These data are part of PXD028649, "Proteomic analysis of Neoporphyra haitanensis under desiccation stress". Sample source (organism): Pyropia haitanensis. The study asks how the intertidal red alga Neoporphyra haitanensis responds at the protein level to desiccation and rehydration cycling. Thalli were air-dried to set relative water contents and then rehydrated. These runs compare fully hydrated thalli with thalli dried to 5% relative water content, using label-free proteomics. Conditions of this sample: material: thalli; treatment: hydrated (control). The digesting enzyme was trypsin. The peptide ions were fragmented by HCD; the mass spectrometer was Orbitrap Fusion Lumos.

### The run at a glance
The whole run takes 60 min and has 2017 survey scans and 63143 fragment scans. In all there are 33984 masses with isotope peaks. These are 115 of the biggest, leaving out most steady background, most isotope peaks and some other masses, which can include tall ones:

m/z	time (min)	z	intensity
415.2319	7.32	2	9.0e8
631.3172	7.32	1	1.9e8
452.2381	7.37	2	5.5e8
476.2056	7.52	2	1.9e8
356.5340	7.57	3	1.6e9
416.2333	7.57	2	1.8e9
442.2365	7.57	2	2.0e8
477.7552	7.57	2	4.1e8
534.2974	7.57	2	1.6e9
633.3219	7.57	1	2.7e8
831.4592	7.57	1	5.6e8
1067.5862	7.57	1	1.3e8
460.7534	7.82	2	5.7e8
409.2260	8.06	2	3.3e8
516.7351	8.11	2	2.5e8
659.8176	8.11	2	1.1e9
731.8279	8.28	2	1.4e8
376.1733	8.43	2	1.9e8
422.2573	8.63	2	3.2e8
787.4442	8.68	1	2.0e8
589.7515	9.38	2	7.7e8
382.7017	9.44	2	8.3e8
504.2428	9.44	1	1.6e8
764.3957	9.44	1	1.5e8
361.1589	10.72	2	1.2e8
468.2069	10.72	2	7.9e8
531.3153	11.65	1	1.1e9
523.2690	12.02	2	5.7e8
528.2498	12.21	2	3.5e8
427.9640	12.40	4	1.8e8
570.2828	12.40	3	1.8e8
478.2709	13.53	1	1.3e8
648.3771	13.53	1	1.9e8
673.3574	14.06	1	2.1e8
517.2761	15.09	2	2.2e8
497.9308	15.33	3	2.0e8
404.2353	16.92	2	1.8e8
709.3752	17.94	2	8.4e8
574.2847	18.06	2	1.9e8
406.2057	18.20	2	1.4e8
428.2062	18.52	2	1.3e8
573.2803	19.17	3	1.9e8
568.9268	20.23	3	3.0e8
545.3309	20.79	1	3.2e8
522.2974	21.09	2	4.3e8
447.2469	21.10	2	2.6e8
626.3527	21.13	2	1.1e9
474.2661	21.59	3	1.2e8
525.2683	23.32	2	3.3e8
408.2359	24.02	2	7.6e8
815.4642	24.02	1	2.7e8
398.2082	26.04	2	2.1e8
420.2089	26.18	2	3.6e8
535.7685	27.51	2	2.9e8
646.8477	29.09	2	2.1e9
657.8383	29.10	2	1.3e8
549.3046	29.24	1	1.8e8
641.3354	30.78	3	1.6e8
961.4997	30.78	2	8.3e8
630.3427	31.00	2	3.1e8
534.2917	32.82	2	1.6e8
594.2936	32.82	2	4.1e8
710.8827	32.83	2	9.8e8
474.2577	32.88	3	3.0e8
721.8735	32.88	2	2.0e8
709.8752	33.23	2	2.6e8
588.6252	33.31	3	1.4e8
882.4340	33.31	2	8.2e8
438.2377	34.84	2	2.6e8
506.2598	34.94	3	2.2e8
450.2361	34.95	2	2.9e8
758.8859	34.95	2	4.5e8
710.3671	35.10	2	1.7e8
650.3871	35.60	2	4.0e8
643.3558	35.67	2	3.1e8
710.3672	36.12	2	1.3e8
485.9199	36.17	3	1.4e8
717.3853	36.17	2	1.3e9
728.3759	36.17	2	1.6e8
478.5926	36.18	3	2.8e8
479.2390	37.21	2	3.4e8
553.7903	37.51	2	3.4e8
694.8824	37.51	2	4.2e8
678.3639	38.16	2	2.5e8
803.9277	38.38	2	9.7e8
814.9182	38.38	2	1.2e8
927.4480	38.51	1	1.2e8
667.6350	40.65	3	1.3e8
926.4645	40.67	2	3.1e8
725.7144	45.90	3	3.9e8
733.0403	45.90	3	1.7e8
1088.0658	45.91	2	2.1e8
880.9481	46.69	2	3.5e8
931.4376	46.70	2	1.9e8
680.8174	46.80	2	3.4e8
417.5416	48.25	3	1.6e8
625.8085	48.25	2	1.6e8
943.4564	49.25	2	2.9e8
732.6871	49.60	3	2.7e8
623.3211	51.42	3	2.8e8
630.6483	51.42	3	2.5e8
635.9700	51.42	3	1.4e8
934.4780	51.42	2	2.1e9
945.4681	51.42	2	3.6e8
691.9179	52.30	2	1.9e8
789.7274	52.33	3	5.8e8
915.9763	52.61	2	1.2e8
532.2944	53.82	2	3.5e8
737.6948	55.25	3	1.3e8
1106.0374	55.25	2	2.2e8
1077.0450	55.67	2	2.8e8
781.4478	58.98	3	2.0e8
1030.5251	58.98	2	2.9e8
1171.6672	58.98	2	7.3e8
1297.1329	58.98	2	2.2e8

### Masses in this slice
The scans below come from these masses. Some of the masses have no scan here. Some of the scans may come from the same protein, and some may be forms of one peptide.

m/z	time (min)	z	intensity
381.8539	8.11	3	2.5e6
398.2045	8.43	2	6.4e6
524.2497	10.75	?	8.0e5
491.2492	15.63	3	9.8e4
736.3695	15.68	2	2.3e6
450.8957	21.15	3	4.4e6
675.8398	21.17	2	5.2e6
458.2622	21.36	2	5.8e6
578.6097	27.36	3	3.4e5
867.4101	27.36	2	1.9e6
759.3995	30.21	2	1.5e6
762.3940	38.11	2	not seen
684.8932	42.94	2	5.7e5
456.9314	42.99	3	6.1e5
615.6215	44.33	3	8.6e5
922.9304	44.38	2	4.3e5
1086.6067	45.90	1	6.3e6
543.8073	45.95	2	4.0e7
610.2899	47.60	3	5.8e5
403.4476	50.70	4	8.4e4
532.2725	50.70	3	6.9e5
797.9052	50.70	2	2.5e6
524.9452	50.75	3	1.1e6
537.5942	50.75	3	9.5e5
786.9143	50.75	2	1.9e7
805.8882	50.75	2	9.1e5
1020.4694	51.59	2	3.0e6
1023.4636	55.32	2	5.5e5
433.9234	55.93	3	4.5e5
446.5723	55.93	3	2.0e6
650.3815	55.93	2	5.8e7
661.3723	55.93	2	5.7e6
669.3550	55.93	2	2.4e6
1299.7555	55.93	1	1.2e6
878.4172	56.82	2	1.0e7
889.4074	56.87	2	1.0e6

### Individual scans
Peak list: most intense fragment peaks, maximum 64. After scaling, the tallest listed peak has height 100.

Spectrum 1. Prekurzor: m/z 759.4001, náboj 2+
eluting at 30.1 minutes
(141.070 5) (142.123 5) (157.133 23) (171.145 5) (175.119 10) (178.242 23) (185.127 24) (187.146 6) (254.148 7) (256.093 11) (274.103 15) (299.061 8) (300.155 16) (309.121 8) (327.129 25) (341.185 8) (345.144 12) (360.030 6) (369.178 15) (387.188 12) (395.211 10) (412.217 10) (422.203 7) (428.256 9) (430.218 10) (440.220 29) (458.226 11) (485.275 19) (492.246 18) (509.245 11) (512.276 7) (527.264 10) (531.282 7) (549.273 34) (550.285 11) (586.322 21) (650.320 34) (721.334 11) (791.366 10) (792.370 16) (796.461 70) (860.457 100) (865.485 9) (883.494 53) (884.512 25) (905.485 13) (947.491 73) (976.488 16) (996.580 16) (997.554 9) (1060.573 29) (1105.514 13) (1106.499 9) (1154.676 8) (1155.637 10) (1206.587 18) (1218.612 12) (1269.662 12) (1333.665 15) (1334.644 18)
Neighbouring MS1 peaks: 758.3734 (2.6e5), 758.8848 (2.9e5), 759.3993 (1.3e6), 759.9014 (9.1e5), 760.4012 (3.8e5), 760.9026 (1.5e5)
Proposed peptides:
1. IADGTLSPLTGPM[Oxidation]TK (almost certain)
From: Sulfate adenylyltransferase (atps, Q60FC6, Pyropia yezoensis)
Fragment ions:
(141.070 5)[?] (142.123 5)[?] (157.133 23)[a2] (171.145 5)[?] (175.119 10)[?] (178.242 23)[?] (185.127 24)[b2] (187.146 6)[?] (254.148 7)[?] (256.093 11)[int(DGT-H2O)] (274.103 15)[int(DGT)] (299.061 8)[?] (300.155 16)[b3] (309.121 8)[?] (327.129 25)[?] (341.185 8)[?] (345.144 12)[int(ADGT)] (360.030 6)[?] (369.178 15)[?] (387.188 12)[int(DGTL)] (395.211 10)[?] (412.217 10)[?] (422.203 7)[?] (428.256 9)[?] (430.218 10)[?] (440.220 29)[b5-H2O] (458.226 11)[b5] (485.275 19)[y5-CH4SO] (492.246 18)[y4] (509.245 11)[?] (512.276 7)[?] (527.264 10)[?] (531.282 7)[?] (549.273 34)[y5] (550.285 11)[?] (586.322 21)[y6-CH4SO] (650.320 34)[y6] (721.334 11)[?] (791.366 10)[?] (792.370 16)[?] (796.461 70)[y8-CH4SO] (860.457 100)[y8] (865.485 9)[?] (883.494 53)[y9-CH4SO] (884.512 25)[?] (905.485 13)[?] (947.491 73)[y9] (976.488 16)[?] (996.580 16)[y10-CH4SO] (997.554 9)[?] (1060.573 29)[y10] (1105.514 13)[?] (1106.499 9)[?] (1154.676 8)[?] (1155.637 10)[?] (1206.587 18)[?] (1218.612 12)[?] (1269.662 12)[?] (1333.665 15)[y13] (1334.644 18)[?]

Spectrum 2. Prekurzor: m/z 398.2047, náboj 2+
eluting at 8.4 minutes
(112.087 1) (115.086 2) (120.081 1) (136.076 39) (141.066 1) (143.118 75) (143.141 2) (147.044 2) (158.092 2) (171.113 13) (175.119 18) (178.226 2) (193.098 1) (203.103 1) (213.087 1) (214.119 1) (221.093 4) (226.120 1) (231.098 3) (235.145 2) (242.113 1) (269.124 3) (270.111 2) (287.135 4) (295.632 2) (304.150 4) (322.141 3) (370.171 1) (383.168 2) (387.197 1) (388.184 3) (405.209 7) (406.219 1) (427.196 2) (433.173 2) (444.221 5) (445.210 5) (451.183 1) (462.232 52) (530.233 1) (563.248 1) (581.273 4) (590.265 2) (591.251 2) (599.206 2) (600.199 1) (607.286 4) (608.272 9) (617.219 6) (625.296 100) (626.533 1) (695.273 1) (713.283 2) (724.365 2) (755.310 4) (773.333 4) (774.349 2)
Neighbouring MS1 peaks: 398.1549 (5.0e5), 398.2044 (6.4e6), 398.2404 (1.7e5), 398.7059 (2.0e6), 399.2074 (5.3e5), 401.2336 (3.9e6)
Proposed peptides:
1. AVYGTER (almost certain)
From: Sulfate adenylyltransferase (atps, Q60FC6, Pyropia yezoensis)
Fragment ions:
(112.087 1)[R-NH3 immonium] (115.086 2)[?] (120.081 1)[?] (136.076 39)[Y immonium] (141.066 1)[?] (143.118 75)[a2] (143.141 2)[?] (147.044 2)[?] (158.092 2)[y1-NH3] (171.113 13)[b2] (175.119 18)[y1] (178.226 2)[?] (193.098 1)[int(YG-CO)] (203.103 1)[int(TE-CO)] (213.087 1)[int(TE-H2O)] (214.119 1)[?] (221.093 4)[int(YG)] (226.120 1)[?] (231.098 3)[int(TE)] (235.145 2)[?] (242.113 1)[?] (269.124 3)[?] (270.111 2)[?] (287.135 4)[y2-NH3] (295.632 2)[?] (304.150 4)[y5-H2O²⁺] (322.141 3)[int(YGT)] (370.171 1)[?] (383.168 2)[?] (387.197 1)[y3-H2O] (388.184 3)[y3-NH3] (405.209 7)[y3] (406.219 1)[?] (427.196 2)[?] (433.173 2)[?] (444.221 5)[y4-H2O] (445.210 5)[y4-NH3] (451.183 1)[int(YGTE)] (462.232 52)[y4] (530.233 1)[?] (563.248 1)[?] (581.273 4)[?] (590.265 2)[?] (591.251 2)[?] (599.206 2)[?] (600.199 1)[?] (607.286 4)[y5-H2O] (608.272 9)[y5-NH3] (617.219 6)[?] (625.296 100)[y5] (626.533 1)[?] (695.273 1)[?] (713.283 2)[?] (724.365 2)[y6] (755.310 4)[?] (773.333 4)[?] (774.349 2)[?]

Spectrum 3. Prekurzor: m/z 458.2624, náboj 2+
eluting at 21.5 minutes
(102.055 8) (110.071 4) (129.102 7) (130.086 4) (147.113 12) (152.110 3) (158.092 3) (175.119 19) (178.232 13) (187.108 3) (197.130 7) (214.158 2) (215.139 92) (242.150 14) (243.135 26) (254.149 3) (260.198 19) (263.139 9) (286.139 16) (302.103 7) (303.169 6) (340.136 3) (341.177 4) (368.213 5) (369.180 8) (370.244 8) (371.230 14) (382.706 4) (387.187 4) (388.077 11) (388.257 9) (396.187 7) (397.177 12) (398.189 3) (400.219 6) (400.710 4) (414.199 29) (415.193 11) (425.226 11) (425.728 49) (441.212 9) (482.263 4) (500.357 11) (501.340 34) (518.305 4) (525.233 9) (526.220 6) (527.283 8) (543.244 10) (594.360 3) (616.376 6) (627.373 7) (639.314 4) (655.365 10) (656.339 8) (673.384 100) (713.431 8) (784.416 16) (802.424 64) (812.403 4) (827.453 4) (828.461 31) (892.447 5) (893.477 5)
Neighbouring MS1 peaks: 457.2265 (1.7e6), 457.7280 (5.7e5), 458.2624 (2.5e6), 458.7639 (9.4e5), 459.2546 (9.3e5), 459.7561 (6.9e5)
Proposed peptides:
1. LEGDLQIK (almost certain)
From: Sulfate adenylyltransferase (atps, Q60FC6, Pyropia yezoensis)
Fragment ions:
(102.055 8)[E immonium] (110.071 4)[?] (129.102 7)[y1-H2O] (130.086 4)[y1-NH3] (147.113 12)[y1] (152.110 3)[?] (158.092 3)[?] (175.119 19)[?] (178.232 13)[?] (187.108 3)[?] (197.130 7)[?] (214.158 2)[?] (215.139 92)[a2] (242.150 14)[int(LQ)] (243.135 26)[b2] (254.149 3)[?] (260.198 19)[y2] (263.139 9)[?] (286.139 16)[int(GDL)] (302.103 7)[?] (303.169 6)[?] (340.136 3)[?] (341.177 4)[?] (368.213 5)[?] (369.180 8)[?] (370.244 8)[y3-H2O] (371.230 14)[y3-NH3] (382.706 4)[?] (387.187 4)[?] (388.077 11)[?] (388.257 9)[y3] (396.187 7)[?] (397.177 12)[b4-H2O] (398.189 3)[?] (400.219 6)[?] (400.710 4)[?] (414.199 29)[int(GDLQ)] (415.193 11)[?] (425.226 11)[?] (425.728 49)[?] (441.212 9)[?] (482.263 4)[?] (500.357 11)[?] (501.340 34)[y4] (518.305 4)[?] (525.233 9)[?] (526.220 6)[?] (527.283 8)[?] (543.244 10)[?] (594.360 3)[?] (616.376 6)[?] (627.373 7)[?] (639.314 4)[?] (655.365 10)[?] (656.339 8)[?] (673.384 100)[y6] (713.431 8)[?] (784.416 16)[y7-H2O] (802.424 64)[y7] (812.403 4)[?] (827.453 4)[?] (828.461 31)[?] (892.447 5)[?] (893.477 5)[?]

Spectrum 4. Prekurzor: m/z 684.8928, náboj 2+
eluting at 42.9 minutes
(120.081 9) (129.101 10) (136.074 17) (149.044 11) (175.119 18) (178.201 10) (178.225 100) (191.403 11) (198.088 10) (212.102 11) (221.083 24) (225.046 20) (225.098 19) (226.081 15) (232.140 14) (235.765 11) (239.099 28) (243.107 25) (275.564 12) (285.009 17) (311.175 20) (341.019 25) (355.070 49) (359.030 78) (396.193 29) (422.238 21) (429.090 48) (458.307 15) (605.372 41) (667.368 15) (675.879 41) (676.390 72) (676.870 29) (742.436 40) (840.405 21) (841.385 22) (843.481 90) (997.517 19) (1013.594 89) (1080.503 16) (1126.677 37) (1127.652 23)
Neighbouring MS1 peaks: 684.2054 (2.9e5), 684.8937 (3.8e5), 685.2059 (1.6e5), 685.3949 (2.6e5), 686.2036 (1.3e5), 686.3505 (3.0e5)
Proposed peptides:
1. QNLGITHFIIGR (almost certain)
From: Sulfate adenylyltransferase (atps, Q60FC6, Pyropia yezoensis)
Fragment ions:
(120.081 9)[F immonium] (129.101 10)[?] (136.074 17)[?] (149.044 11)[?] (175.119 18)[y1] (178.201 10)[?] (178.225 100)[?] (191.403 11)[?] (198.088 10)[?] (212.102 11)[?] (221.083 24)[?] (225.046 20)[?] (225.098 19)[b2-H2O] (226.081 15)[b2-NH3] (232.140 14)[y2] (235.765 11)[?] (239.099 28)[?] (243.107 25)[b2] (275.564 12)[?] (285.009 17)[?] (311.175 20)[?] (341.019 25)[?] (355.070 49)[?] (359.030 78)[?] (396.193 29)[b4-NH3] (422.238 21)[y7²⁺] (429.090 48)[?] (458.307 15)[y4] (605.372 41)[y5] (667.368 15)[?] (675.879 41)[p-H2O²⁺] (676.390 72)[p-NH3²⁺] (676.870 29)[?] (742.436 40)[y6] (840.405 21)[?] (841.385 22)[?] (843.481 90)[y7] (997.517 19)[?] (1013.594 89)[y9] (1080.503 16)[?] (1126.677 37)[y10] (1127.652 23)[?]

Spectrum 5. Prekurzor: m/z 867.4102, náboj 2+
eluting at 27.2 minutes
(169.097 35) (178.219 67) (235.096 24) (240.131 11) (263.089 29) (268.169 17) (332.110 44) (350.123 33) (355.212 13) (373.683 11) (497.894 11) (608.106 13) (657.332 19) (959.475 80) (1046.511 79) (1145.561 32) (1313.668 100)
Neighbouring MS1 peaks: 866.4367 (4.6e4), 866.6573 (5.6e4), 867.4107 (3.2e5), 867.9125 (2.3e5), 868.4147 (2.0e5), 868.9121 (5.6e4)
Proposed peptides:
1. MMSAPAVSPAASEVEEK (highly likely)
From: Large ribosomal subunit protein bL12c (rpl12, M9PR03, Pyropia haitanensis)
Fragment ions:
(169.097 35)[int(AP)] (178.219 67)[?] (235.096 24)[a2] (240.131 11)[?] (263.089 29)[b2] (268.169 17)[int(PAV)] (332.110 44)[b3-H2O] (350.123 33)[b3] (355.212 13)[?] (373.683 11)[?] (497.894 11)[?] (608.106 13)[?] (657.332 19)[y13²⁺] (959.475 80)[y9] (1046.511 79)[y10] (1145.561 32)[y11] (1313.668 100)[y13]

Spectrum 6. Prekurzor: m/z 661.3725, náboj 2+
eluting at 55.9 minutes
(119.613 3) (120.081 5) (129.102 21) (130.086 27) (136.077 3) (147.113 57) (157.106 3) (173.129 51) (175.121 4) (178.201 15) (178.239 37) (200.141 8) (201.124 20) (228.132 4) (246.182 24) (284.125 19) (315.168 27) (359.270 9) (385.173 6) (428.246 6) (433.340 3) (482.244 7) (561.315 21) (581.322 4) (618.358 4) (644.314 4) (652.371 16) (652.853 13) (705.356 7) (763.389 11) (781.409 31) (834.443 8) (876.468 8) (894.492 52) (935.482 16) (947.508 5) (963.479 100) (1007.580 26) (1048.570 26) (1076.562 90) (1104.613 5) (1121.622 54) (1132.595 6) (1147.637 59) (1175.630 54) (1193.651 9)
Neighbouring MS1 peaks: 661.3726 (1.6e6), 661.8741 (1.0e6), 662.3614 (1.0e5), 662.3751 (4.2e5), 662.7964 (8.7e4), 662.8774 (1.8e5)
Proposed peptides:
1. SLNLLEAAELVK with a sodium ion in place of a proton (+21.982 Da); the site is not settled (highly likely)
From: Large ribosomal subunit protein bL12c (rpl12, M9PR03, Pyropia haitanensis)
Fragment ions:
(119.613 3)[?] (120.081 5)[?] (129.102 21)[y1-H2O] (130.086 27)[y1-NH3] (136.077 3)[?] (147.113 57)[y1] (157.106 3)[?] (173.129 51)[a2] (175.121 4)[?] (178.201 15)[?] (178.239 37)[?] (200.141 8)[?] (201.124 20)[b2] (228.132 4)[?] (246.182 24)[y2] (284.125 19)[?] (315.168 27)[b3] (359.270 9)[y3] (385.173 6)[?] (428.246 6)[b4] (433.340 3)[?] (482.244 7)[?] (561.315 21)[y10²⁺] (581.322 4)[y5] (618.358 4)[?] (644.314 4)[?] (652.371 16)[y6] (652.853 13)[p-NH3²⁺] (705.356 7)[?] (763.389 11)[?] (781.409 31)[y7] (834.443 8)[?] (876.468 8)[?] (894.492 52)[y8] (935.482 16)[a9] (947.508 5)[?] (963.479 100)[b9] (1007.580 26)[y9] (1048.570 26)[a10] (1076.562 90)[b10] (1104.613 5)[?] (1121.622 54)[y10] (1132.595 6)[?] (1147.637 59)[a11] (1175.630 54)[b11] (1193.651 9)[?]

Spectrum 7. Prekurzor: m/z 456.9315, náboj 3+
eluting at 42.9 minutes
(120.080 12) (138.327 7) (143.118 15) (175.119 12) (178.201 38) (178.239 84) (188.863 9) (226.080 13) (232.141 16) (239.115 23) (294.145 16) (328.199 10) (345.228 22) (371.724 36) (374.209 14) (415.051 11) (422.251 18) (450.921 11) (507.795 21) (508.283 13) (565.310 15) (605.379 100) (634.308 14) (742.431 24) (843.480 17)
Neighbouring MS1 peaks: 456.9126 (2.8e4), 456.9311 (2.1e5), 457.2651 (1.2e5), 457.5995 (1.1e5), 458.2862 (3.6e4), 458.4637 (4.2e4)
Same neutral mass as scan 4, in a different charge state and at about the same time. Recurring here: scan 4's y1, y2, y5, y6 and y7.
Proposed peptides:
1. QNLGITHFIIGR (almost certain)
From: Sulfate adenylyltransferase (atps, Q60FC6, Pyropia yezoensis)
Fragment ions:
(120.080 12)[F immonium] (138.327 7)[?] (143.118 15)[?] (175.119 12)[y1] (178.201 38)[?] (178.239 84)[?] (188.863 9)[?] (226.080 13)[b2-NH3] (232.141 16)[y2] (239.115 23)[int(TH)] (294.145 16)[?] (328.199 10)[a3] (345.228 22)[y3] (371.724 36)[y6²⁺] (374.209 14)[?] (415.051 11)[?] (422.251 18)[y7²⁺] (450.921 11)[p-H2O³⁺] (507.795 21)[?] (508.283 13)[b5-H2O] (565.310 15)[?] (605.379 100)[y5] (634.308 14)[?] (742.431 24)[y6] (843.480 17)[y7]

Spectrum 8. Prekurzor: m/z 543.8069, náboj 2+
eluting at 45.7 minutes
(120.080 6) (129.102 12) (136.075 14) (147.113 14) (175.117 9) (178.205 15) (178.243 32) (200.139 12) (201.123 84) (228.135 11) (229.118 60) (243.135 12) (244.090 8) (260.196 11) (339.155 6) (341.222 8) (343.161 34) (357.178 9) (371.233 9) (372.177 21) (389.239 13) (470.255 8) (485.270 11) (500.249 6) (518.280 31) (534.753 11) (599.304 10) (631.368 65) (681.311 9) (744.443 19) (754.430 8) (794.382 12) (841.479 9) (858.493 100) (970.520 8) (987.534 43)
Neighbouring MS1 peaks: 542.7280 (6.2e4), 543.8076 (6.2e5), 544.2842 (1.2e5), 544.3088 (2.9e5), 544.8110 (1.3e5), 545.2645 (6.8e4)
Proposed peptides:
1. VENILEELK (almost certain)
From: Large ribosomal subunit protein bL12c (rpl12, M9PR03, Pyropia haitanensis)
Fragment ions:
(120.080 6)[?] (129.102 12)[y1-H2O] (136.075 14)[?] (147.113 14)[y1] (175.117 9)[?] (178.205 15)[?] (178.243 32)[?] (200.139 12)[int(NI-CO)] (201.123 84)[a2] (228.135 11)[int(NI)] (229.118 60)[b2] (243.135 12)[int(LE)] (244.090 8)[?] (260.196 11)[y2] (339.155 6)[?] (341.222 8)[?] (343.161 34)[b3] (357.178 9)[int(ENI)] (371.233 9)[?] (372.177 21)[int(LEE)] (389.239 13)[y3] (470.255 8)[?] (485.270 11)[y8-H2O²⁺] (500.249 6)[?] (518.280 31)[y4] (534.753 11)[?] (599.304 10)[?] (631.368 65)[y5] (681.311 9)[?] (744.443 19)[y6] (754.430 8)[?] (794.382 12)[?] (841.479 9)[?] (858.493 100)[y7] (970.520 8)[?] (987.534 43)[y8]

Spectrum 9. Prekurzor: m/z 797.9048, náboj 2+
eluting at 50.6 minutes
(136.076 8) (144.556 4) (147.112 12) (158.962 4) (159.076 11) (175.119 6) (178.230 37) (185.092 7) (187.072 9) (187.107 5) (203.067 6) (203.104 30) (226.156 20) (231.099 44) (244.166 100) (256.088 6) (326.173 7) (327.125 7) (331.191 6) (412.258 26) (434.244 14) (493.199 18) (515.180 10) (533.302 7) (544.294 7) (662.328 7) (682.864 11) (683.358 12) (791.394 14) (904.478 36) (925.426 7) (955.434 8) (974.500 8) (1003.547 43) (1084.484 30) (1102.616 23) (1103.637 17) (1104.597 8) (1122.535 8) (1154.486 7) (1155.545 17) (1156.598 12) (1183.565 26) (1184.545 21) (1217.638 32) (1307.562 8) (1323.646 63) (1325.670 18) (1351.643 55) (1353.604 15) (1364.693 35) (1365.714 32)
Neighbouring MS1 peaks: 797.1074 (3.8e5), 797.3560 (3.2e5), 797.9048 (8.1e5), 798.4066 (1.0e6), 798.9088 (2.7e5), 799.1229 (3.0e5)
Proposed peptides:
1. TEFDVVLEEVPAPK, carrying a sodium ion in place of a proton (+21.982 Da) at an undetermined site (highly likely)
From: Large ribosomal subunit protein bL12c (rpl12, M9PR03, Pyropia haitanensis)
Fragment ions:
(136.076 8)[?] (144.556 4)[?] (147.112 12)[y1] (158.962 4)[?] (159.076 11)[?] (175.119 6)[?] (178.230 37)[?] (185.092 7)[?] (187.072 9)[?] (187.107 5)[?] (203.067 6)[?] (203.104 30)[a2] (226.156 20)[y2-H2O] (231.099 44)[b2] (244.166 100)[y2] (256.088 6)[?] (326.173 7)[int(EVP)] (327.125 7)[?] (331.191 6)[?] (412.258 26)[y4] (434.244 14)[?] (493.199 18)[b4] (515.180 10)[?] (533.302 7)[?] (544.294 7)[?] (662.328 7)[?] (682.864 11)[y12²⁺] (683.358 12)[?] (791.394 14)[y7] (904.478 36)[y8] (925.426 7)[?] (955.434 8)[b8] (974.500 8)[?] (1003.547 43)[y9] (1084.484 30)[b9] (1102.616 23)[y10] (1103.637 17)[?] (1104.597 8)[?] (1122.535 8)[?] (1154.486 7)[?] (1155.545 17)[?] (1156.598 12)[?] (1183.565 26)[b10] (1184.545 21)[?] (1217.638 32)[y11] (1307.562 8)[?] (1323.646 63)[a12] (1325.670 18)[?] (1351.643 55)[b12] (1353.604 15)[?] (1364.693 35)[y12] (1365.714 32)[?]

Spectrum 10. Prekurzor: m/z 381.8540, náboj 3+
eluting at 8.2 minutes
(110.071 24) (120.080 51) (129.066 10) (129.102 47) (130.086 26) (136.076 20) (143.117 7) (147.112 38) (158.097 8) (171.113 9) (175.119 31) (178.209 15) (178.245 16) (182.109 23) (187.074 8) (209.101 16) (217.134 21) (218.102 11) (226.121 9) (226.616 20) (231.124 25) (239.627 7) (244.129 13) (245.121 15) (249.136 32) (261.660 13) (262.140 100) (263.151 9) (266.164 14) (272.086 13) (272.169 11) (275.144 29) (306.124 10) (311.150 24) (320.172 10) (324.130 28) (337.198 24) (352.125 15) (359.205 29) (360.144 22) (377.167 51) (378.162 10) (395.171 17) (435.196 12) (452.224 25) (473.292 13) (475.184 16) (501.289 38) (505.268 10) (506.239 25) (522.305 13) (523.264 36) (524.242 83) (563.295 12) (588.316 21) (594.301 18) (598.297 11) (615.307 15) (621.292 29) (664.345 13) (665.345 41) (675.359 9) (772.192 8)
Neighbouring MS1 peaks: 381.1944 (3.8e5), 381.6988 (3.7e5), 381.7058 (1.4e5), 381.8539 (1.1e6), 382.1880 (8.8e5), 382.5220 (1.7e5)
Proposed peptides:
1. KHADAPFDDK (almost certain)
From: Sulfate adenylyltransferase (atps, Q60FC6, Pyropia yezoensis)
Fragment ions:
(110.071 24)[H immonium] (120.080 51)[F immonium] (129.066 10)[?] (129.102 47)[y1-H2O] (130.086 26)[y1-NH3] (136.076 20)[?] (143.117 7)[?] (147.112 38)[y1] (158.097 8)[?] (171.113 9)[?] (175.119 31)[?] (178.209 15)[?] (178.245 16)[?] (182.109 23)[?] (187.074 8)[?] (209.101 16)[?] (217.134 21)[?] (218.102 11)[b4-NH3²⁺] (226.121 9)[?] (226.616 20)[b4²⁺] (231.124 25)[?] (239.627 7)[?] (244.129 13)[y2-H2O] (245.121 15)[?] (249.136 32)[b2-NH3] (261.660 13)[?] (262.140 100)[y2] (263.151 9)[?] (266.164 14)[b2] (272.086 13)[?] (272.169 11)[?] (275.144 29)[?] (306.124 10)[?] (311.150 24)[y5²⁺] (320.172 10)[b3-NH3] (324.130 28)[int(HAD)] (337.198 24)[b3] (352.125 15)[?] (359.205 29)[?] (360.144 22)[y3-NH3] (377.167 51)[y3] (378.162 10)[?] (395.171 17)[y7-H2O²⁺] (435.196 12)[b4-NH3] (452.224 25)[b4] (473.292 13)[?] (475.184 16)[int(PFDD)] (501.289 38)[?] (505.268 10)[?] (506.239 25)[b5-NH3] (522.305 13)[?] (523.264 36)[b5] (524.242 83)[y4] (563.295 12)[?] (588.316 21)[?] (594.301 18)[?] (598.297 11)[?] (615.307 15)[?] (621.292 29)[y5] (664.345 13)[?] (665.345 41)[?] (675.359 9)[?] (772.192 8)[?]

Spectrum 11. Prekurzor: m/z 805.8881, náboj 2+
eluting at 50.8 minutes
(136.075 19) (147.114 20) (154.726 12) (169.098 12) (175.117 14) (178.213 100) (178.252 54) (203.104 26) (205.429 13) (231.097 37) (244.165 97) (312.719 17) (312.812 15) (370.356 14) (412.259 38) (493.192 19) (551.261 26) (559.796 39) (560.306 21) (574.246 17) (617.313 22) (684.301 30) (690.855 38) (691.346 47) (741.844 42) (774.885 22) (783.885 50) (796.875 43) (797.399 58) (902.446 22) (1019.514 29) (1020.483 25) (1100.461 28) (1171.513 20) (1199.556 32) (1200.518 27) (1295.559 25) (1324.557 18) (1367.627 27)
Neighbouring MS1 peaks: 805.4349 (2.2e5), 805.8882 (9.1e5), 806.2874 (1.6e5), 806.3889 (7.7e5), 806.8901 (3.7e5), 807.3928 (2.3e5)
Against scan 9, this peptide measures about 15.97 Da heavier. Shared peaks include that scan's b2, b4, y1, y2 and y4. Shifted by that mass, divided by the ion's charge: scan 9's b9 to 1100.461, b12 to 1367.627, y9 to 1019.514, y12²⁺ to 690.855.
Proposed peptides:
1. TEFDVVLEEVPAPK + a calcium ion in place of two protons (+37.947 Da) (site open) (highly likely)
From: Large ribosomal subunit protein bL12c (rpl12, M9PR03, Pyropia haitanensis)
Fragment ions:
(136.075 19)[?] (147.114 20)[y1] (154.726 12)[?] (169.098 12)[?] (175.117 14)[?] (178.213 100)[?] (178.252 54)[?] (203.104 26)[a2] (205.429 13)[?] (231.097 37)[b2] (244.165 97)[y2] (312.719 17)[?] (312.812 15)[?] (370.356 14)[?] (412.259 38)[y4] (493.192 19)[b4] (551.261 26)[?] (559.796 39)[y10²⁺] (560.306 21)[?] (574.246 17)[b5-H2O] (617.313 22)[y11²⁺] (684.301 30)[?] (690.855 38)[y12²⁺] (691.346 47)[b6] (741.844 42)[?] (774.885 22)[?] (783.885 50)[?] (796.875 43)[p-H2O²⁺] (797.399 58)[?] (902.446 22)[y8-H2O] (1019.514 29)[y9] (1020.483 25)[?] (1100.461 28)[b9] (1171.513 20)[?] (1199.556 32)[?] (1200.518 27)[?] (1295.559 25)[?] (1324.557 18)[?] (1367.627 27)[b12]

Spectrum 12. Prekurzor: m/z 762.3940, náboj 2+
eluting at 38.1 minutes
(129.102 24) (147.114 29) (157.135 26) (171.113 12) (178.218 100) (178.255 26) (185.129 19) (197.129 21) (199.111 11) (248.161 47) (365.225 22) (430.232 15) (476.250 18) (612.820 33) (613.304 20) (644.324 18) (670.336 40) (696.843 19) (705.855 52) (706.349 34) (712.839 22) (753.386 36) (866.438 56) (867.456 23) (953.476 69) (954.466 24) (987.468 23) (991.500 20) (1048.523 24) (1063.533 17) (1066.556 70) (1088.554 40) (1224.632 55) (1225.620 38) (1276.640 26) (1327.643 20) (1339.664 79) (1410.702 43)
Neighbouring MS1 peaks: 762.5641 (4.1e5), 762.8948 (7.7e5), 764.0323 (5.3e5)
Proposed peptides: unidentified

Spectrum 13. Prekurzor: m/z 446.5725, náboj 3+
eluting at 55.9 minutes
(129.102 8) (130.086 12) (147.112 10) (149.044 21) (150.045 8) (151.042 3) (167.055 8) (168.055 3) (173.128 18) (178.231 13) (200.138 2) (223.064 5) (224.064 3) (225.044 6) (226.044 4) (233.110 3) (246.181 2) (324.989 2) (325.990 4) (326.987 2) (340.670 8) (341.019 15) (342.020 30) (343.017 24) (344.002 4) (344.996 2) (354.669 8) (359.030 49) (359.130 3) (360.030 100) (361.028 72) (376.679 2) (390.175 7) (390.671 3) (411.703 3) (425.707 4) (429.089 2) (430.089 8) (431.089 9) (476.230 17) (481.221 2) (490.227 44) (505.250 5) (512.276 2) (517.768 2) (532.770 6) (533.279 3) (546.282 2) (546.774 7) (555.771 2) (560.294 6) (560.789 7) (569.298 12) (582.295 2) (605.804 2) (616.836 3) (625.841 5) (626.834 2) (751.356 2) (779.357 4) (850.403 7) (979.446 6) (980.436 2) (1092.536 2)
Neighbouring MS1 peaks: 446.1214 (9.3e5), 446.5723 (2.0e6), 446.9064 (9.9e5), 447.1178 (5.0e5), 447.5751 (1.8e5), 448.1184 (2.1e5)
Against scan 6, the neutral mass is about 15.97 Da heavier. Shared peaks include that scan's y1 and y2. Moved by the same mass, divided by the ion's charge: scan 6's b9 to 979.446, b10 to 1092.536, y10²⁺ to 569.298.
Proposed peptides:
1. SLNLLEAAELVK with a calcium ion in place of two protons (+37.947 Da); the site is not settled (highly likely)
From: Large ribosomal subunit protein bL12c (rpl12, M9PR03, Pyropia haitanensis)
Fragment ions:
(129.102 8)[y1-H2O] (130.086 12)[y1-NH3] (147.112 10)[y1] (149.044 21)[?] (150.045 8)[?] (151.042 3)[?] (167.055 8)[?] (168.055 3)[?] (173.128 18)[a2] (178.231 13)[?] (200.138 2)[?] (223.064 5)[?] (224.064 3)[?] (225.044 6)[?] (226.044 4)[?] (233.110 3)[?] (246.181 2)[y2] (324.989 2)[?] (325.990 4)[?] (326.987 2)[?] (340.670 8)[?] (341.019 15)[?] (342.020 30)[?] (343.017 24)[?] (344.002 4)[?] (344.996 2)[?] (354.669 8)[?] (359.030 49)[?] (359.130 3)[?] (360.030 100)[?] (361.028 72)[?] (376.679 2)[?] (390.175 7)[?] (390.671 3)[?] (411.703 3)[?] (425.707 4)[?] (429.089 2)[?] (430.089 8)[?] (431.089 9)[?] (476.230 17)[?] (481.221 2)[?] (490.227 44)[?] (505.250 5)[?] (512.276 2)[y9²⁺] (517.768 2)[?] (532.770 6)[?] (533.279 3)[?] (546.282 2)[?] (546.774 7)[?] (555.771 2)[?] (560.294 6)[y10-H2O²⁺] (560.789 7)[y10-NH3²⁺] (569.298 12)[y10²⁺] (582.295 2)[?] (605.804 2)[?] (616.836 3)[y11-H2O²⁺] (625.841 5)[y11²⁺] (626.834 2)[?] (751.356 2)[?] (779.357 4)[b7] (850.403 7)[b8] (979.446 6)[b9] (980.436 2)[?] (1092.536 2)[b10]

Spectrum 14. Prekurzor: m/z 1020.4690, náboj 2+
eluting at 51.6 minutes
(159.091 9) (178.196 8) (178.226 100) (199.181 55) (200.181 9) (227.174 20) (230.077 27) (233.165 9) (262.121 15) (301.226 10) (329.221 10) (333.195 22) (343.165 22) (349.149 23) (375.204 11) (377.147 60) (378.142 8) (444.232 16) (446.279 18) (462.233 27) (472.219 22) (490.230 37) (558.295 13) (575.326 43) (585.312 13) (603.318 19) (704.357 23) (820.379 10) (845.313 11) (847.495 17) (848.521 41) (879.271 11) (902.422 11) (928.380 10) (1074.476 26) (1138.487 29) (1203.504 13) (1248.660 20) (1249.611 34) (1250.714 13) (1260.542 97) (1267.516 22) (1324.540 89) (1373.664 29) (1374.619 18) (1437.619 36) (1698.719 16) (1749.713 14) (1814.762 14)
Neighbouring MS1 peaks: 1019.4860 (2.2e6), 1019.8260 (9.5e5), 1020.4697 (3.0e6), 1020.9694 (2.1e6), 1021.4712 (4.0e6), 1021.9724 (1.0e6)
Proposed peptides:
1. LIDGGFIGEGDM[Oxidation]DEELWK (almost certain)
From: Sulfate adenylyltransferase (atps, Q60FC6, Pyropia yezoensis)
Fragment ions:
(159.091 9)[W immonium] (178.196 8)[?] (178.226 100)[?] (199.181 55)[a2] (200.181 9)[?] (227.174 20)[b2] (230.077 27)[int(DGG)] (233.165 9)[?] (262.121 15)[int(GGF)] (301.226 10)[?] (329.221 10)[?] (333.195 22)[y2] (343.165 22)[?] (349.149 23)[?] (375.204 11)[int(GGFI)] (377.147 60)[int(DGGF)] (378.142 8)[?] (444.232 16)[?] (446.279 18)[y3] (462.233 27)[?] (472.219 22)[?] (490.230 37)[?] (558.295 13)[y4-NH3] (575.326 43)[y4] (585.312 13)[b6-H2O] (603.318 19)[b6] (704.357 23)[y5] (820.379 10)[?] (845.313 11)[?] (847.495 17)[?] (848.521 41)[?] (879.271 11)[?] (902.422 11)[y7-CH4SO] (928.380 10)[?] (1074.476 26)[y9-CH4SO] (1138.487 29)[y9] (1203.504 13)[?] (1248.660 20)[?] (1249.611 34)[?] (1250.714 13)[?] (1260.542 97)[y11-CH4SO] (1267.516 22)[y10] (1324.540 89)[y11] (1373.664 29)[?] (1374.619 18)[?] (1437.619 36)[y12] (1698.719 16)[y15] (1749.713 14)[?] (1814.762 14)[?]

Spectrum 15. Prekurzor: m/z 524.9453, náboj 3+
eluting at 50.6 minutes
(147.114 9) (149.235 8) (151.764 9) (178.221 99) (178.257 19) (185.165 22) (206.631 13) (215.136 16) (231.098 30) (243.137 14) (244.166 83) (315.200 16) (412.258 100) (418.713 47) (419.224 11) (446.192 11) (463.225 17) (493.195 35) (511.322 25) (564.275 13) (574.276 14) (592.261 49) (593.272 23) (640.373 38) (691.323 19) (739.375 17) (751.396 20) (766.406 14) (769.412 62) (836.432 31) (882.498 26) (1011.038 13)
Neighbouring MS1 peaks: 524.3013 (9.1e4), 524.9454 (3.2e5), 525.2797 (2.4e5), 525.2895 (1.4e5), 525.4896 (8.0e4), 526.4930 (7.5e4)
Against scan 9, the neutral mass is about 21.98 Da lighter. The peaks in common include scan 9's b2, b4, y1, y2 and y4. Shifted by that mass: scan 9's y7 to 769.412, y8 to 882.498.
Proposed peptides:
1. TEFDVVLEEVPAPK (almost certain)
From: Large ribosomal subunit protein bL12c (rpl12, M9PR03, Pyropia haitanensis)
Fragment ions:
(147.114 9)[y1] (149.235 8)[?] (151.764 9)[?] (178.221 99)[?] (178.257 19)[?] (185.165 22)[?] (206.631 13)[y4²⁺] (215.136 16)[?] (231.098 30)[b2] (243.137 14)[?] (244.166 83)[y2] (315.200 16)[y3] (412.258 100)[y4] (418.713 47)[?] (419.224 11)[?] (446.192 11)[?] (463.225 17)[?] (493.195 35)[b4] (511.322 25)[y5] (564.275 13)[?] (574.276 14)[?] (592.261 49)[b5] (593.272 23)[?] (640.373 38)[y6] (691.323 19)[b6] (739.375 17)[?] (751.396 20)[y7-H2O] (766.406 14)[?] (769.412 62)[y7] (836.432 31)[?] (882.498 26)[y8] (1011.038 13)[?]

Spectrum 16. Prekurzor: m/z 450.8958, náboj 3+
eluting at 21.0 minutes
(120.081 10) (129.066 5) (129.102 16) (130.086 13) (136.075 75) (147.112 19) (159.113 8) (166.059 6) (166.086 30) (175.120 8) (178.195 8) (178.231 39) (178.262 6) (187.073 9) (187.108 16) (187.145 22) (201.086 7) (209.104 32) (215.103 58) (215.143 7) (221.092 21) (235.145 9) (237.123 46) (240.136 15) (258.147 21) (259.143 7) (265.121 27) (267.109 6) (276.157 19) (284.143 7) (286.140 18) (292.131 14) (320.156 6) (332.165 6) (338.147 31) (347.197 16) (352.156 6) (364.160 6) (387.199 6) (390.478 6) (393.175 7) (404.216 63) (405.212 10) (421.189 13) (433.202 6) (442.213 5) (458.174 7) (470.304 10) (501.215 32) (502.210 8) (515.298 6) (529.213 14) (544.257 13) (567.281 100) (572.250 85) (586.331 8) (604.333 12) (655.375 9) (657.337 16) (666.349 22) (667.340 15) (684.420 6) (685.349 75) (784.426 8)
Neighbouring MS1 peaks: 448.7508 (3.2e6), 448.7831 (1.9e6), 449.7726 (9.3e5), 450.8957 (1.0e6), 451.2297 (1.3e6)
Proposed peptides:
1. AHEYALVYGAEK (almost certain)
From: Sulfate adenylyltransferase (atps, Q60FC6, Pyropia yezoensis)
Fragment ions:
(120.081 10)[?] (129.066 5)[int(GA)] (129.102 16)[y1-H2O] (130.086 13)[y1-NH3] (136.075 75)[Y immonium] (147.112 19)[y1] (159.113 8)[?] (166.059 6)[?] (166.086 30)[?] (175.120 8)[?] (178.195 8)[?] (178.231 39)[?] (178.262 6)[?] (187.073 9)[?] (187.108 16)[?] (187.145 22)[?] (201.086 7)[int(AE)] (209.104 32)[b2] (215.103 58)[?] (215.143 7)[?] (221.092 21)[int(YG)] (235.145 9)[?] (237.123 46)[?] (240.136 15)[?] (258.147 21)[y2-H2O] (259.143 7)[?] (265.121 27)[?] (267.109 6)[int(HE)] (276.157 19)[y2] (284.143 7)[y5²⁺] (286.140 18)[?] (292.131 14)[int(YGA)] (320.156 6)[?] (332.165 6)[?] (338.147 31)[b3] (347.197 16)[y3] (352.156 6)[?] (364.160 6)[?] (387.199 6)[?] (390.478 6)[?] (393.175 7)[?] (404.216 63)[y4] (405.212 10)[?] (421.189 13)[?] (433.202 6)[?] (442.213 5)[?] (458.174 7)[?] (470.304 10)[?] (501.215 32)[b4] (502.210 8)[?] (515.298 6)[?] (529.213 14)[?] (544.257 13)[a5] (567.281 100)[y5] (572.250 85)[b5] (586.331 8)[?] (604.333 12)[?] (655.375 9)[?] (657.337 16)[?] (666.349 22)[y6] (667.340 15)[?] (684.420 6)[?] (685.349 75)[?] (784.426 8)[?]

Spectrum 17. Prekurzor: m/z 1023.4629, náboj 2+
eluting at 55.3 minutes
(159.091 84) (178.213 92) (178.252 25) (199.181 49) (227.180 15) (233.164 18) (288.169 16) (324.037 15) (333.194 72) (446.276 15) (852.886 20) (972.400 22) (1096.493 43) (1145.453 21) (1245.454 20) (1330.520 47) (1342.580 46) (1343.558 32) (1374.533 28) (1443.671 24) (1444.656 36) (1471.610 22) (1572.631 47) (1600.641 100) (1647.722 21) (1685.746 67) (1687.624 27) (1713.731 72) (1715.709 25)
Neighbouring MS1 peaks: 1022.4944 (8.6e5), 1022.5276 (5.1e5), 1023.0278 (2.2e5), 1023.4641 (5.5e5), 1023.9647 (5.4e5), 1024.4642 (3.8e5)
Proposed peptides:
1. LIDGGFIGEGDMDEELWK plus a sodium ion in place of a proton (+21.982 Da), site not determined (about even)
From: Sulfate adenylyltransferase (atps, Q60FC6, Pyropia yezoensis), if the peptide is right
Fragment ions:
(159.091 84)[W immonium] (178.213 92)[?] (178.252 25)[?] (199.181 49)[a2] (227.180 15)[?] (233.164 18)[?] (288.169 16)[?] (324.037 15)[?] (333.194 72)[y2] (446.276 15)[y3] (852.886 20)[?] (972.400 22)[?] (1096.493 43)[b11] (1145.453 21)[?] (1245.454 20)[?] (1330.520 47)[y11] (1342.580 46)[b13] (1343.558 32)[?] (1374.533 28)[?] (1443.671 24)[?] (1444.656 36)[?] (1471.610 22)[b14] (1572.631 47)[?] (1600.641 100)[b15] (1647.722 21)[y14] (1685.746 67)[a16] (1687.624 27)[?] (1713.731 72)[b16] (1715.709 25)[?]

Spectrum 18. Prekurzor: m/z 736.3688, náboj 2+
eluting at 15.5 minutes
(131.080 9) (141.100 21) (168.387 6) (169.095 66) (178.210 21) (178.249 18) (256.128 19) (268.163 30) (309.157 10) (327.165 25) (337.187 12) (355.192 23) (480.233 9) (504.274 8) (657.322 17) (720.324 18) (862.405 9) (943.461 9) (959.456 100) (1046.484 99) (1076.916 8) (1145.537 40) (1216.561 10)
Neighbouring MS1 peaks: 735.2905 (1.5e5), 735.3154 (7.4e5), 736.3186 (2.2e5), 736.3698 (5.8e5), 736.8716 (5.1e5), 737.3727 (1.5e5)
Relative to scan 5, the neutral mass is about 262.08 Da lighter. Recurring here: scan 5's y9, y11 and y13²⁺.
Proposed peptides:
1. SAPAVSPAASEVEEK (almost certain)
From: Large ribosomal subunit protein bL12c (rpl12, M9PR03, Pyropia haitanensis)
Fragment ions:
(131.080 9)[a2] (141.100 21)[int(AP-CO)] (168.387 6)[?] (169.095 66)[int(AP)] (178.210 21)[?] (178.249 18)[?] (256.128 19)[b3] (268.163 30)[int(PAV)] (309.157 10)[b4-H2O] (327.165 25)[b4] (337.187 12)[?] (355.192 23)[int(PAVS)] (480.233 9)[y9²⁺] (504.274 8)[y4] (657.322 17)[y13²⁺] (720.324 18)[y6] (862.405 9)[y8] (943.461 9)[?] (959.456 100)[y9] (1046.484 99)[y10] (1076.916 8)[?] (1145.537 40)[y11] (1216.561 10)[?]

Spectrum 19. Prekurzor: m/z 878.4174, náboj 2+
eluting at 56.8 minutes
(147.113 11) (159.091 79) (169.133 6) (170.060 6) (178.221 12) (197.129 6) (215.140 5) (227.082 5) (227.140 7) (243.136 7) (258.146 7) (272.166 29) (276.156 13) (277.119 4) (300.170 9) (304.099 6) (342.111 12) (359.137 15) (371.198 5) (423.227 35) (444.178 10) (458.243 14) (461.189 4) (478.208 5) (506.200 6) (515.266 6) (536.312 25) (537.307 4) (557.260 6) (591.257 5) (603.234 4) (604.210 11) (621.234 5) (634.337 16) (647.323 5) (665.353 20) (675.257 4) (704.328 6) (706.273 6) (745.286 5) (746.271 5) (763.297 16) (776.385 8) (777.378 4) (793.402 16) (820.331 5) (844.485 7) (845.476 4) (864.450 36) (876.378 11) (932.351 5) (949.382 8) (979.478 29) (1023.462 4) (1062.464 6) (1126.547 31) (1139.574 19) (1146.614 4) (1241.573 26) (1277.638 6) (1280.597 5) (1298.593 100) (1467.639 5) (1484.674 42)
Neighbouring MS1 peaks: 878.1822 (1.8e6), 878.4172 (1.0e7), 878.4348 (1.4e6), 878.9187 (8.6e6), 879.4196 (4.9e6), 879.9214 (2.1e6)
Proposed peptides:
1. SAIWGDFDAQEIFEK (almost certain)
From: Sulfate adenylyltransferase (atps, Q60FC6, Pyropia yezoensis)
Fragment ions:
(147.113 11)[y1] (159.091 79)[W immonium] (169.133 6)[?] (170.060 6)[?] (178.221 12)[?] (197.129 6)[?] (215.140 5)[int(EI-CO)] (227.082 5)[?] (227.140 7)[?] (243.136 7)[int(EI)] (258.146 7)[y2-H2O] (272.166 29)[?] (276.156 13)[y2] (277.119 4)[int(FE)] (300.170 9)[int(IW)] (304.099 6)[?] (342.111 12)[?] (359.137 15)[int(WGD)] (371.198 5)[?] (423.227 35)[y3] (444.178 10)[int(DAQE)] (458.243 14)[b4] (461.189 4)[?] (478.208 5)[?] (506.200 6)[?] (515.266 6)[b5] (536.312 25)[y4] (537.307 4)[?] (557.260 6)[?] (591.257 5)[?] (603.234 4)[?] (604.210 11)[?] (621.234 5)[?] (634.337 16)[?] (647.323 5)[?] (665.353 20)[y5] (675.257 4)[?] (704.328 6)[?] (706.273 6)[?] (745.286 5)[?] (746.271 5)[?] (763.297 16)[?] (776.385 8)[y6-NH3] (777.378 4)[?] (793.402 16)[?] (820.331 5)[?] (844.485 7)[?] (845.476 4)[?] (864.450 36)[y7] (876.378 11)[?] (932.351 5)[?] (949.382 8)[?] (979.478 29)[y8] (1023.462 4)[?] (1062.464 6)[?] (1126.547 31)[y9] (1139.574 19)[?] (1146.614 4)[?] (1241.573 26)[y10] (1277.638 6)[?] (1280.597 5)[y11-H2O] (1298.593 100)[y11] (1467.639 5)[y12-NH3] (1484.674 42)[y12]

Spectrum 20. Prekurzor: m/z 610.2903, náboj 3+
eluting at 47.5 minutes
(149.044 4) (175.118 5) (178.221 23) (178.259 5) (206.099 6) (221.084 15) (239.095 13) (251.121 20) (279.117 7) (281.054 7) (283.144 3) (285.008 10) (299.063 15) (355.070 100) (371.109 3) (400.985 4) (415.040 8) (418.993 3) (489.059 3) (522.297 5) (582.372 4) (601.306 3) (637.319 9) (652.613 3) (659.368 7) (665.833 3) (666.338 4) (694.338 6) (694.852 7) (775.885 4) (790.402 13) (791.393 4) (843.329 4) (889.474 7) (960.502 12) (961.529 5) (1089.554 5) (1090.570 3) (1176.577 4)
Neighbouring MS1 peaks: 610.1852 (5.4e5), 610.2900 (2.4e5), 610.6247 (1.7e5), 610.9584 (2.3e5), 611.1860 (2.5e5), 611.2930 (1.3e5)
Proposed peptides:
1. MFYGGPSEAVMHAIYR (almost certain)
From: Sulfate adenylyltransferase (atps, Q60FC6, Pyropia yezoensis)
Fragment ions:
(149.044 4)[?] (175.118 5)[y1] (178.221 23)[?] (178.259 5)[?] (206.099 6)[?] (221.084 15)[?] (239.095 13)[?] (251.121 20)[a2] (279.117 7)[b2] (281.054 7)[?] (283.144 3)[?] (285.008 10)[?] (299.063 15)[?] (355.070 100)[?] (371.109 3)[?] (400.985 4)[?] (415.040 8)[?] (418.993 3)[?] (489.059 3)[?] (522.297 5)[y4] (582.372 4)[?] (601.306 3)[?] (637.319 9)[y11²⁺] (652.613 3)[?] (659.368 7)[y5] (665.833 3)[y12²⁺] (666.338 4)[y12²⁺ isotope] (694.338 6)[y13²⁺] (694.852 7)[?] (775.885 4)[y14²⁺] (790.402 13)[y6] (791.393 4)[?] (843.329 4)[?] (889.474 7)[y7] (960.502 12)[y8] (961.529 5)[?] (1089.554 5)[y9] (1090.570 3)[?] (1176.577 4)[y10]

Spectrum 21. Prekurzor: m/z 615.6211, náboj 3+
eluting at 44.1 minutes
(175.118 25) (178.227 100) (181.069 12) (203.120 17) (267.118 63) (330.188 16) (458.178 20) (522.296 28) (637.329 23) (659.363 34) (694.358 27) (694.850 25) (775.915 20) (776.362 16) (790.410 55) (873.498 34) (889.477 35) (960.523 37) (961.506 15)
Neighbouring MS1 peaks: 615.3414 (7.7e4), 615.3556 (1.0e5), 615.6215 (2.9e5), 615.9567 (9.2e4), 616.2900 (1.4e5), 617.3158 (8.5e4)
Relative to scan 20, this peptide measures about 15.99 Da heavier. Recurring here: that scan's y1, y5, y6, y7, y8 and y11²⁺.
Proposed peptides:
1. M[Oxidation]FYGGPSEAVMHAIYR (almost certain)
From: Sulfate adenylyltransferase (atps, Q60FC6, Pyropia yezoensis)
Fragment ions:
(175.118 25)[y1] (178.227 100)[?] (181.069 12)[?] (203.120 17)[?] (267.118 63)[a2] (330.188 16)[y5²⁺] (458.178 20)[b3] (522.296 28)[?] (637.329 23)[y11²⁺] (659.363 34)[y5] (694.358 27)[y13²⁺] (694.850 25)[?] (775.915 20)[?] (776.362 16)[?] (790.410 55)[y6] (873.498 34)[?] (889.477 35)[y7] (960.523 37)[y8] (961.506 15)[?]

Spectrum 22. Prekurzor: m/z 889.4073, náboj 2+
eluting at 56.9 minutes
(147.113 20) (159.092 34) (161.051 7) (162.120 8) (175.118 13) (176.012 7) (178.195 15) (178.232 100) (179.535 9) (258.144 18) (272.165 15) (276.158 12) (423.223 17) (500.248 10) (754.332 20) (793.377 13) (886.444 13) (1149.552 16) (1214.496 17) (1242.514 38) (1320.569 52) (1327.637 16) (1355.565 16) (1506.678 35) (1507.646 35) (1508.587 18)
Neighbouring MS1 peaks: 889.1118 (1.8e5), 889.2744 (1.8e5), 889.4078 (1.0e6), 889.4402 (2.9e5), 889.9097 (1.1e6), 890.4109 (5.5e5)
Relative to scan 19, this peptide measures about 21.98 Da heavier. The peaks in common include that scan's y1, y2 and y3. Moved by the same mass: scan 19's y7 to 886.444, y11 to 1320.569, y12 to 1506.678.
Proposed peptides:
1. SAIWGDFDAQEIFEK + a sodium ion in place of a proton (+21.982 Da) (site open) (highly likely)
From: Sulfate adenylyltransferase (atps, Q60FC6, Pyropia yezoensis)
Fragment ions:
(147.113 20)[y1] (159.092 34)[W immonium] (161.051 7)[?] (162.120 8)[?] (175.118 13)[?] (176.012 7)[?] (178.195 15)[?] (178.232 100)[?] (179.535 9)[?] (258.144 18)[y2-H2O] (272.165 15)[b3] (276.158 12)[y2] (423.223 17)[y3] (500.248 10)[?] (754.332 20)[?] (793.377 13)[?] (886.444 13)[y7] (1149.552 16)[?] (1214.496 17)[?] (1242.514 38)[b11] (1320.569 52)[y11] (1327.637 16)[?] (1355.565 16)[b12] (1506.678 35)[y12] (1507.646 35)[?] (1508.587 18)[?]

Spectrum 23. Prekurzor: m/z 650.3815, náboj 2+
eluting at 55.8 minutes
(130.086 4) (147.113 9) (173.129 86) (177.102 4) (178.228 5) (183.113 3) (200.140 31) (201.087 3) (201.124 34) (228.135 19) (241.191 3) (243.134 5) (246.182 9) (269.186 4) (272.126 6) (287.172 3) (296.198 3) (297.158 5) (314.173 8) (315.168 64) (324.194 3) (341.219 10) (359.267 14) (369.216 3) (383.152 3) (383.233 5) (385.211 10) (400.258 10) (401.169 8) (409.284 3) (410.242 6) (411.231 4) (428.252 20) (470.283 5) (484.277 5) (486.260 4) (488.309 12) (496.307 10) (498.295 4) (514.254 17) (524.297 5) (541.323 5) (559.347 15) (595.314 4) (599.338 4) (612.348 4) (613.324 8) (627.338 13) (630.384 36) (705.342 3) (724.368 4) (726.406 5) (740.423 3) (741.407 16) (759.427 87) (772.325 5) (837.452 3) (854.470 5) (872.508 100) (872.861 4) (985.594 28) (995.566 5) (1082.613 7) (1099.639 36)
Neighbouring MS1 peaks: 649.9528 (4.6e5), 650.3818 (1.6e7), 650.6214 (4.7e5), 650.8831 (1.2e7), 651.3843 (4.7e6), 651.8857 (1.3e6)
Against scan 6, this peptide measures about 21.98 Da lighter. The peaks in common include that scan's b2, b3, b4, y1, y2 and y3. Moved by the same mass: that scan's y5 to 559.347, y6 to 630.384, y7 to 759.427, y8 to 872.508, y9 to 985.594.
Proposed peptides:
1. SLNLLEAAELVK (almost certain)
From: Large ribosomal subunit protein bL12c (rpl12, M9PR03, Pyropia haitanensis)
Fragment ions:
(130.086 4)[y1-NH3] (147.113 9)[y1] (173.129 86)[a2] (177.102 4)[?] (178.228 5)[?] (183.113 3)[b2-H2O] (200.140 31)[int(LN-CO)] (201.087 3)[int(EA)] (201.124 34)[b2] (228.135 19)[int(LN)] (241.191 3)[?] (243.134 5)[int(LE)] (246.182 9)[y2] (269.186 4)[?] (272.126 6)[int(EAA)] (287.172 3)[a3] (296.198 3)[?] (297.158 5)[b3-H2O] (314.173 8)[int(LEA)] (315.168 64)[b3] (324.194 3)[?] (341.219 10)[int(LNL)] (359.267 14)[y3] (369.216 3)[?] (383.152 3)[?] (383.233 5)[?] (385.211 10)[int(LEAA)] (400.258 10)[a4] (401.169 8)[int(EAAE)] (409.284 3)[?] (410.242 6)[b4-H2O] (411.231 4)[?] (428.252 20)[b4] (470.283 5)[?] (484.277 5)[?] (486.260 4)[?] (488.309 12)[y4] (496.307 10)[?] (498.295 4)[?] (514.254 17)[?] (524.297 5)[?] (541.323 5)[y10-H2O²⁺] (559.347 15)[y5] (595.314 4)[?] (599.338 4)[?] (612.348 4)[?] (613.324 8)[?] (627.338 13)[?] (630.384 36)[y6] (705.342 3)[?] (724.368 4)[?] (726.406 5)[?] (740.423 3)[?] (741.407 16)[?] (759.427 87)[y7] (772.325 5)[?] (837.452 3)[?] (854.470 5)[?] (872.508 100)[y8] (872.861 4)[?] (985.594 28)[y9] (995.566 5)[?] (1082.613 7)[y10-NH3] (1099.639 36)[y10]

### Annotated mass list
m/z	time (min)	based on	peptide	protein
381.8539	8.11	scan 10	KHADAPFDDK	atps
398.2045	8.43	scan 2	AVYGTER	atps
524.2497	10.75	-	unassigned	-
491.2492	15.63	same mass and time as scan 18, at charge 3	SAPAVSPAASEVEEK	rpl12
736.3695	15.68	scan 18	SAPAVSPAASEVEEK	rpl12
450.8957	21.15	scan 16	AHEYALVYGAEK	atps
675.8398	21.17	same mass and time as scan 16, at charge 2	AHEYALVYGAEK	atps
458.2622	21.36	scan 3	LEGDLQIK	atps
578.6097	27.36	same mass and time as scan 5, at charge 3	MMSAPAVSPAASEVEEK	rpl12
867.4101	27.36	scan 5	MMSAPAVSPAASEVEEK	rpl12
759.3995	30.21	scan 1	IADGTLSPLTGPM[Oxidation]TK	atps
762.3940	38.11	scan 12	unassigned	-
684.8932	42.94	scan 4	QNLGITHFIIGR	atps
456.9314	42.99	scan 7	QNLGITHFIIGR	atps
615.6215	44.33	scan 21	M[Oxidation]FYGGPSEAVMHAIYR	atps
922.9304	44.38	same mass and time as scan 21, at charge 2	M[Oxidation]FYGGPSEAVMHAIYR	atps
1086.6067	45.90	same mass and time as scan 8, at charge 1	VENILEELK	rpl12
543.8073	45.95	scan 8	VENILEELK	rpl12
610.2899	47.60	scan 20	MFYGGPSEAVMHAIYR	atps
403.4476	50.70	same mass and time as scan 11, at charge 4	TEFDVVLEEVPAPK, carrying a calcium ion in place of two protons (+37.947 Da) at an undetermined site	rpl12
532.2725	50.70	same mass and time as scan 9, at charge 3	TEFDVVLEEVPAPK + a sodium ion in place of a proton (+21.982 Da) (site open)	rpl12
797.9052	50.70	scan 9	TEFDVVLEEVPAPK, carrying a sodium ion in place of a proton (+21.982 Da) at an undetermined site	rpl12
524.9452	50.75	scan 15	TEFDVVLEEVPAPK	rpl12
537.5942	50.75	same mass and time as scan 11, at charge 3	TEFDVVLEEVPAPK and a calcium ion in place of two protons (+37.947 Da), position not fixed by the fragments	rpl12
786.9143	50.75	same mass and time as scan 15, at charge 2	TEFDVVLEEVPAPK	rpl12
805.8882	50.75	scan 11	TEFDVVLEEVPAPK and a calcium ion in place of two protons (+37.947 Da), position not fixed by the fragments	rpl12
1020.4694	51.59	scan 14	LIDGGFIGEGDM[Oxidation]DEELWK	atps
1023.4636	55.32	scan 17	LIDGGFIGEGDMDEELWK and a sodium ion in place of a proton (+21.982 Da), position not fixed by the fragments (only a guess)	atps, if the peptide is right
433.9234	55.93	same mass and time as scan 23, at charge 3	SLNLLEAAELVK	rpl12
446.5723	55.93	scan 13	SLNLLEAAELVK with a calcium ion in place of two protons (+37.947 Da) (unlocalised)	rpl12
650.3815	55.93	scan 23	SLNLLEAAELVK	rpl12
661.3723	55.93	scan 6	SLNLLEAAELVK + a sodium ion in place of a proton (+21.982 Da) (site open)	rpl12
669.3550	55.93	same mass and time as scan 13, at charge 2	SLNLLEAAELVK plus a calcium ion in place of two protons (+37.947 Da), site not determined	rpl12
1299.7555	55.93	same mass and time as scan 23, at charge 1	SLNLLEAAELVK	rpl12
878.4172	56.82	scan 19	SAIWGDFDAQEIFEK	atps
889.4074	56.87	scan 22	SAIWGDFDAQEIFEK and a sodium ion in place of a proton (+21.982 Da), position not fixed by the fragments	atps

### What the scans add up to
- Scans 1, 2, 3, 4, 7, 10, 14, 16, 19, 20, 21 and 22: 9 peptides of Sulfate adenylyltransferase (atps, Q60FC6, Pyropia yezoensis). These scans cover residues 44-58, 130-136, 203-214, 253-270 and 289-349 of its 420 residues. Scan 17 may belong here too.
- Scans 5, 6, 8, 9, 11, 13, 15, 18 and 23: 5 peptides of Large ribosomal subunit protein bL12c (rpl12, M9PR03, Pyropia haitanensis). These scans cover residues 5-25 and 43-73 of its 129 residues.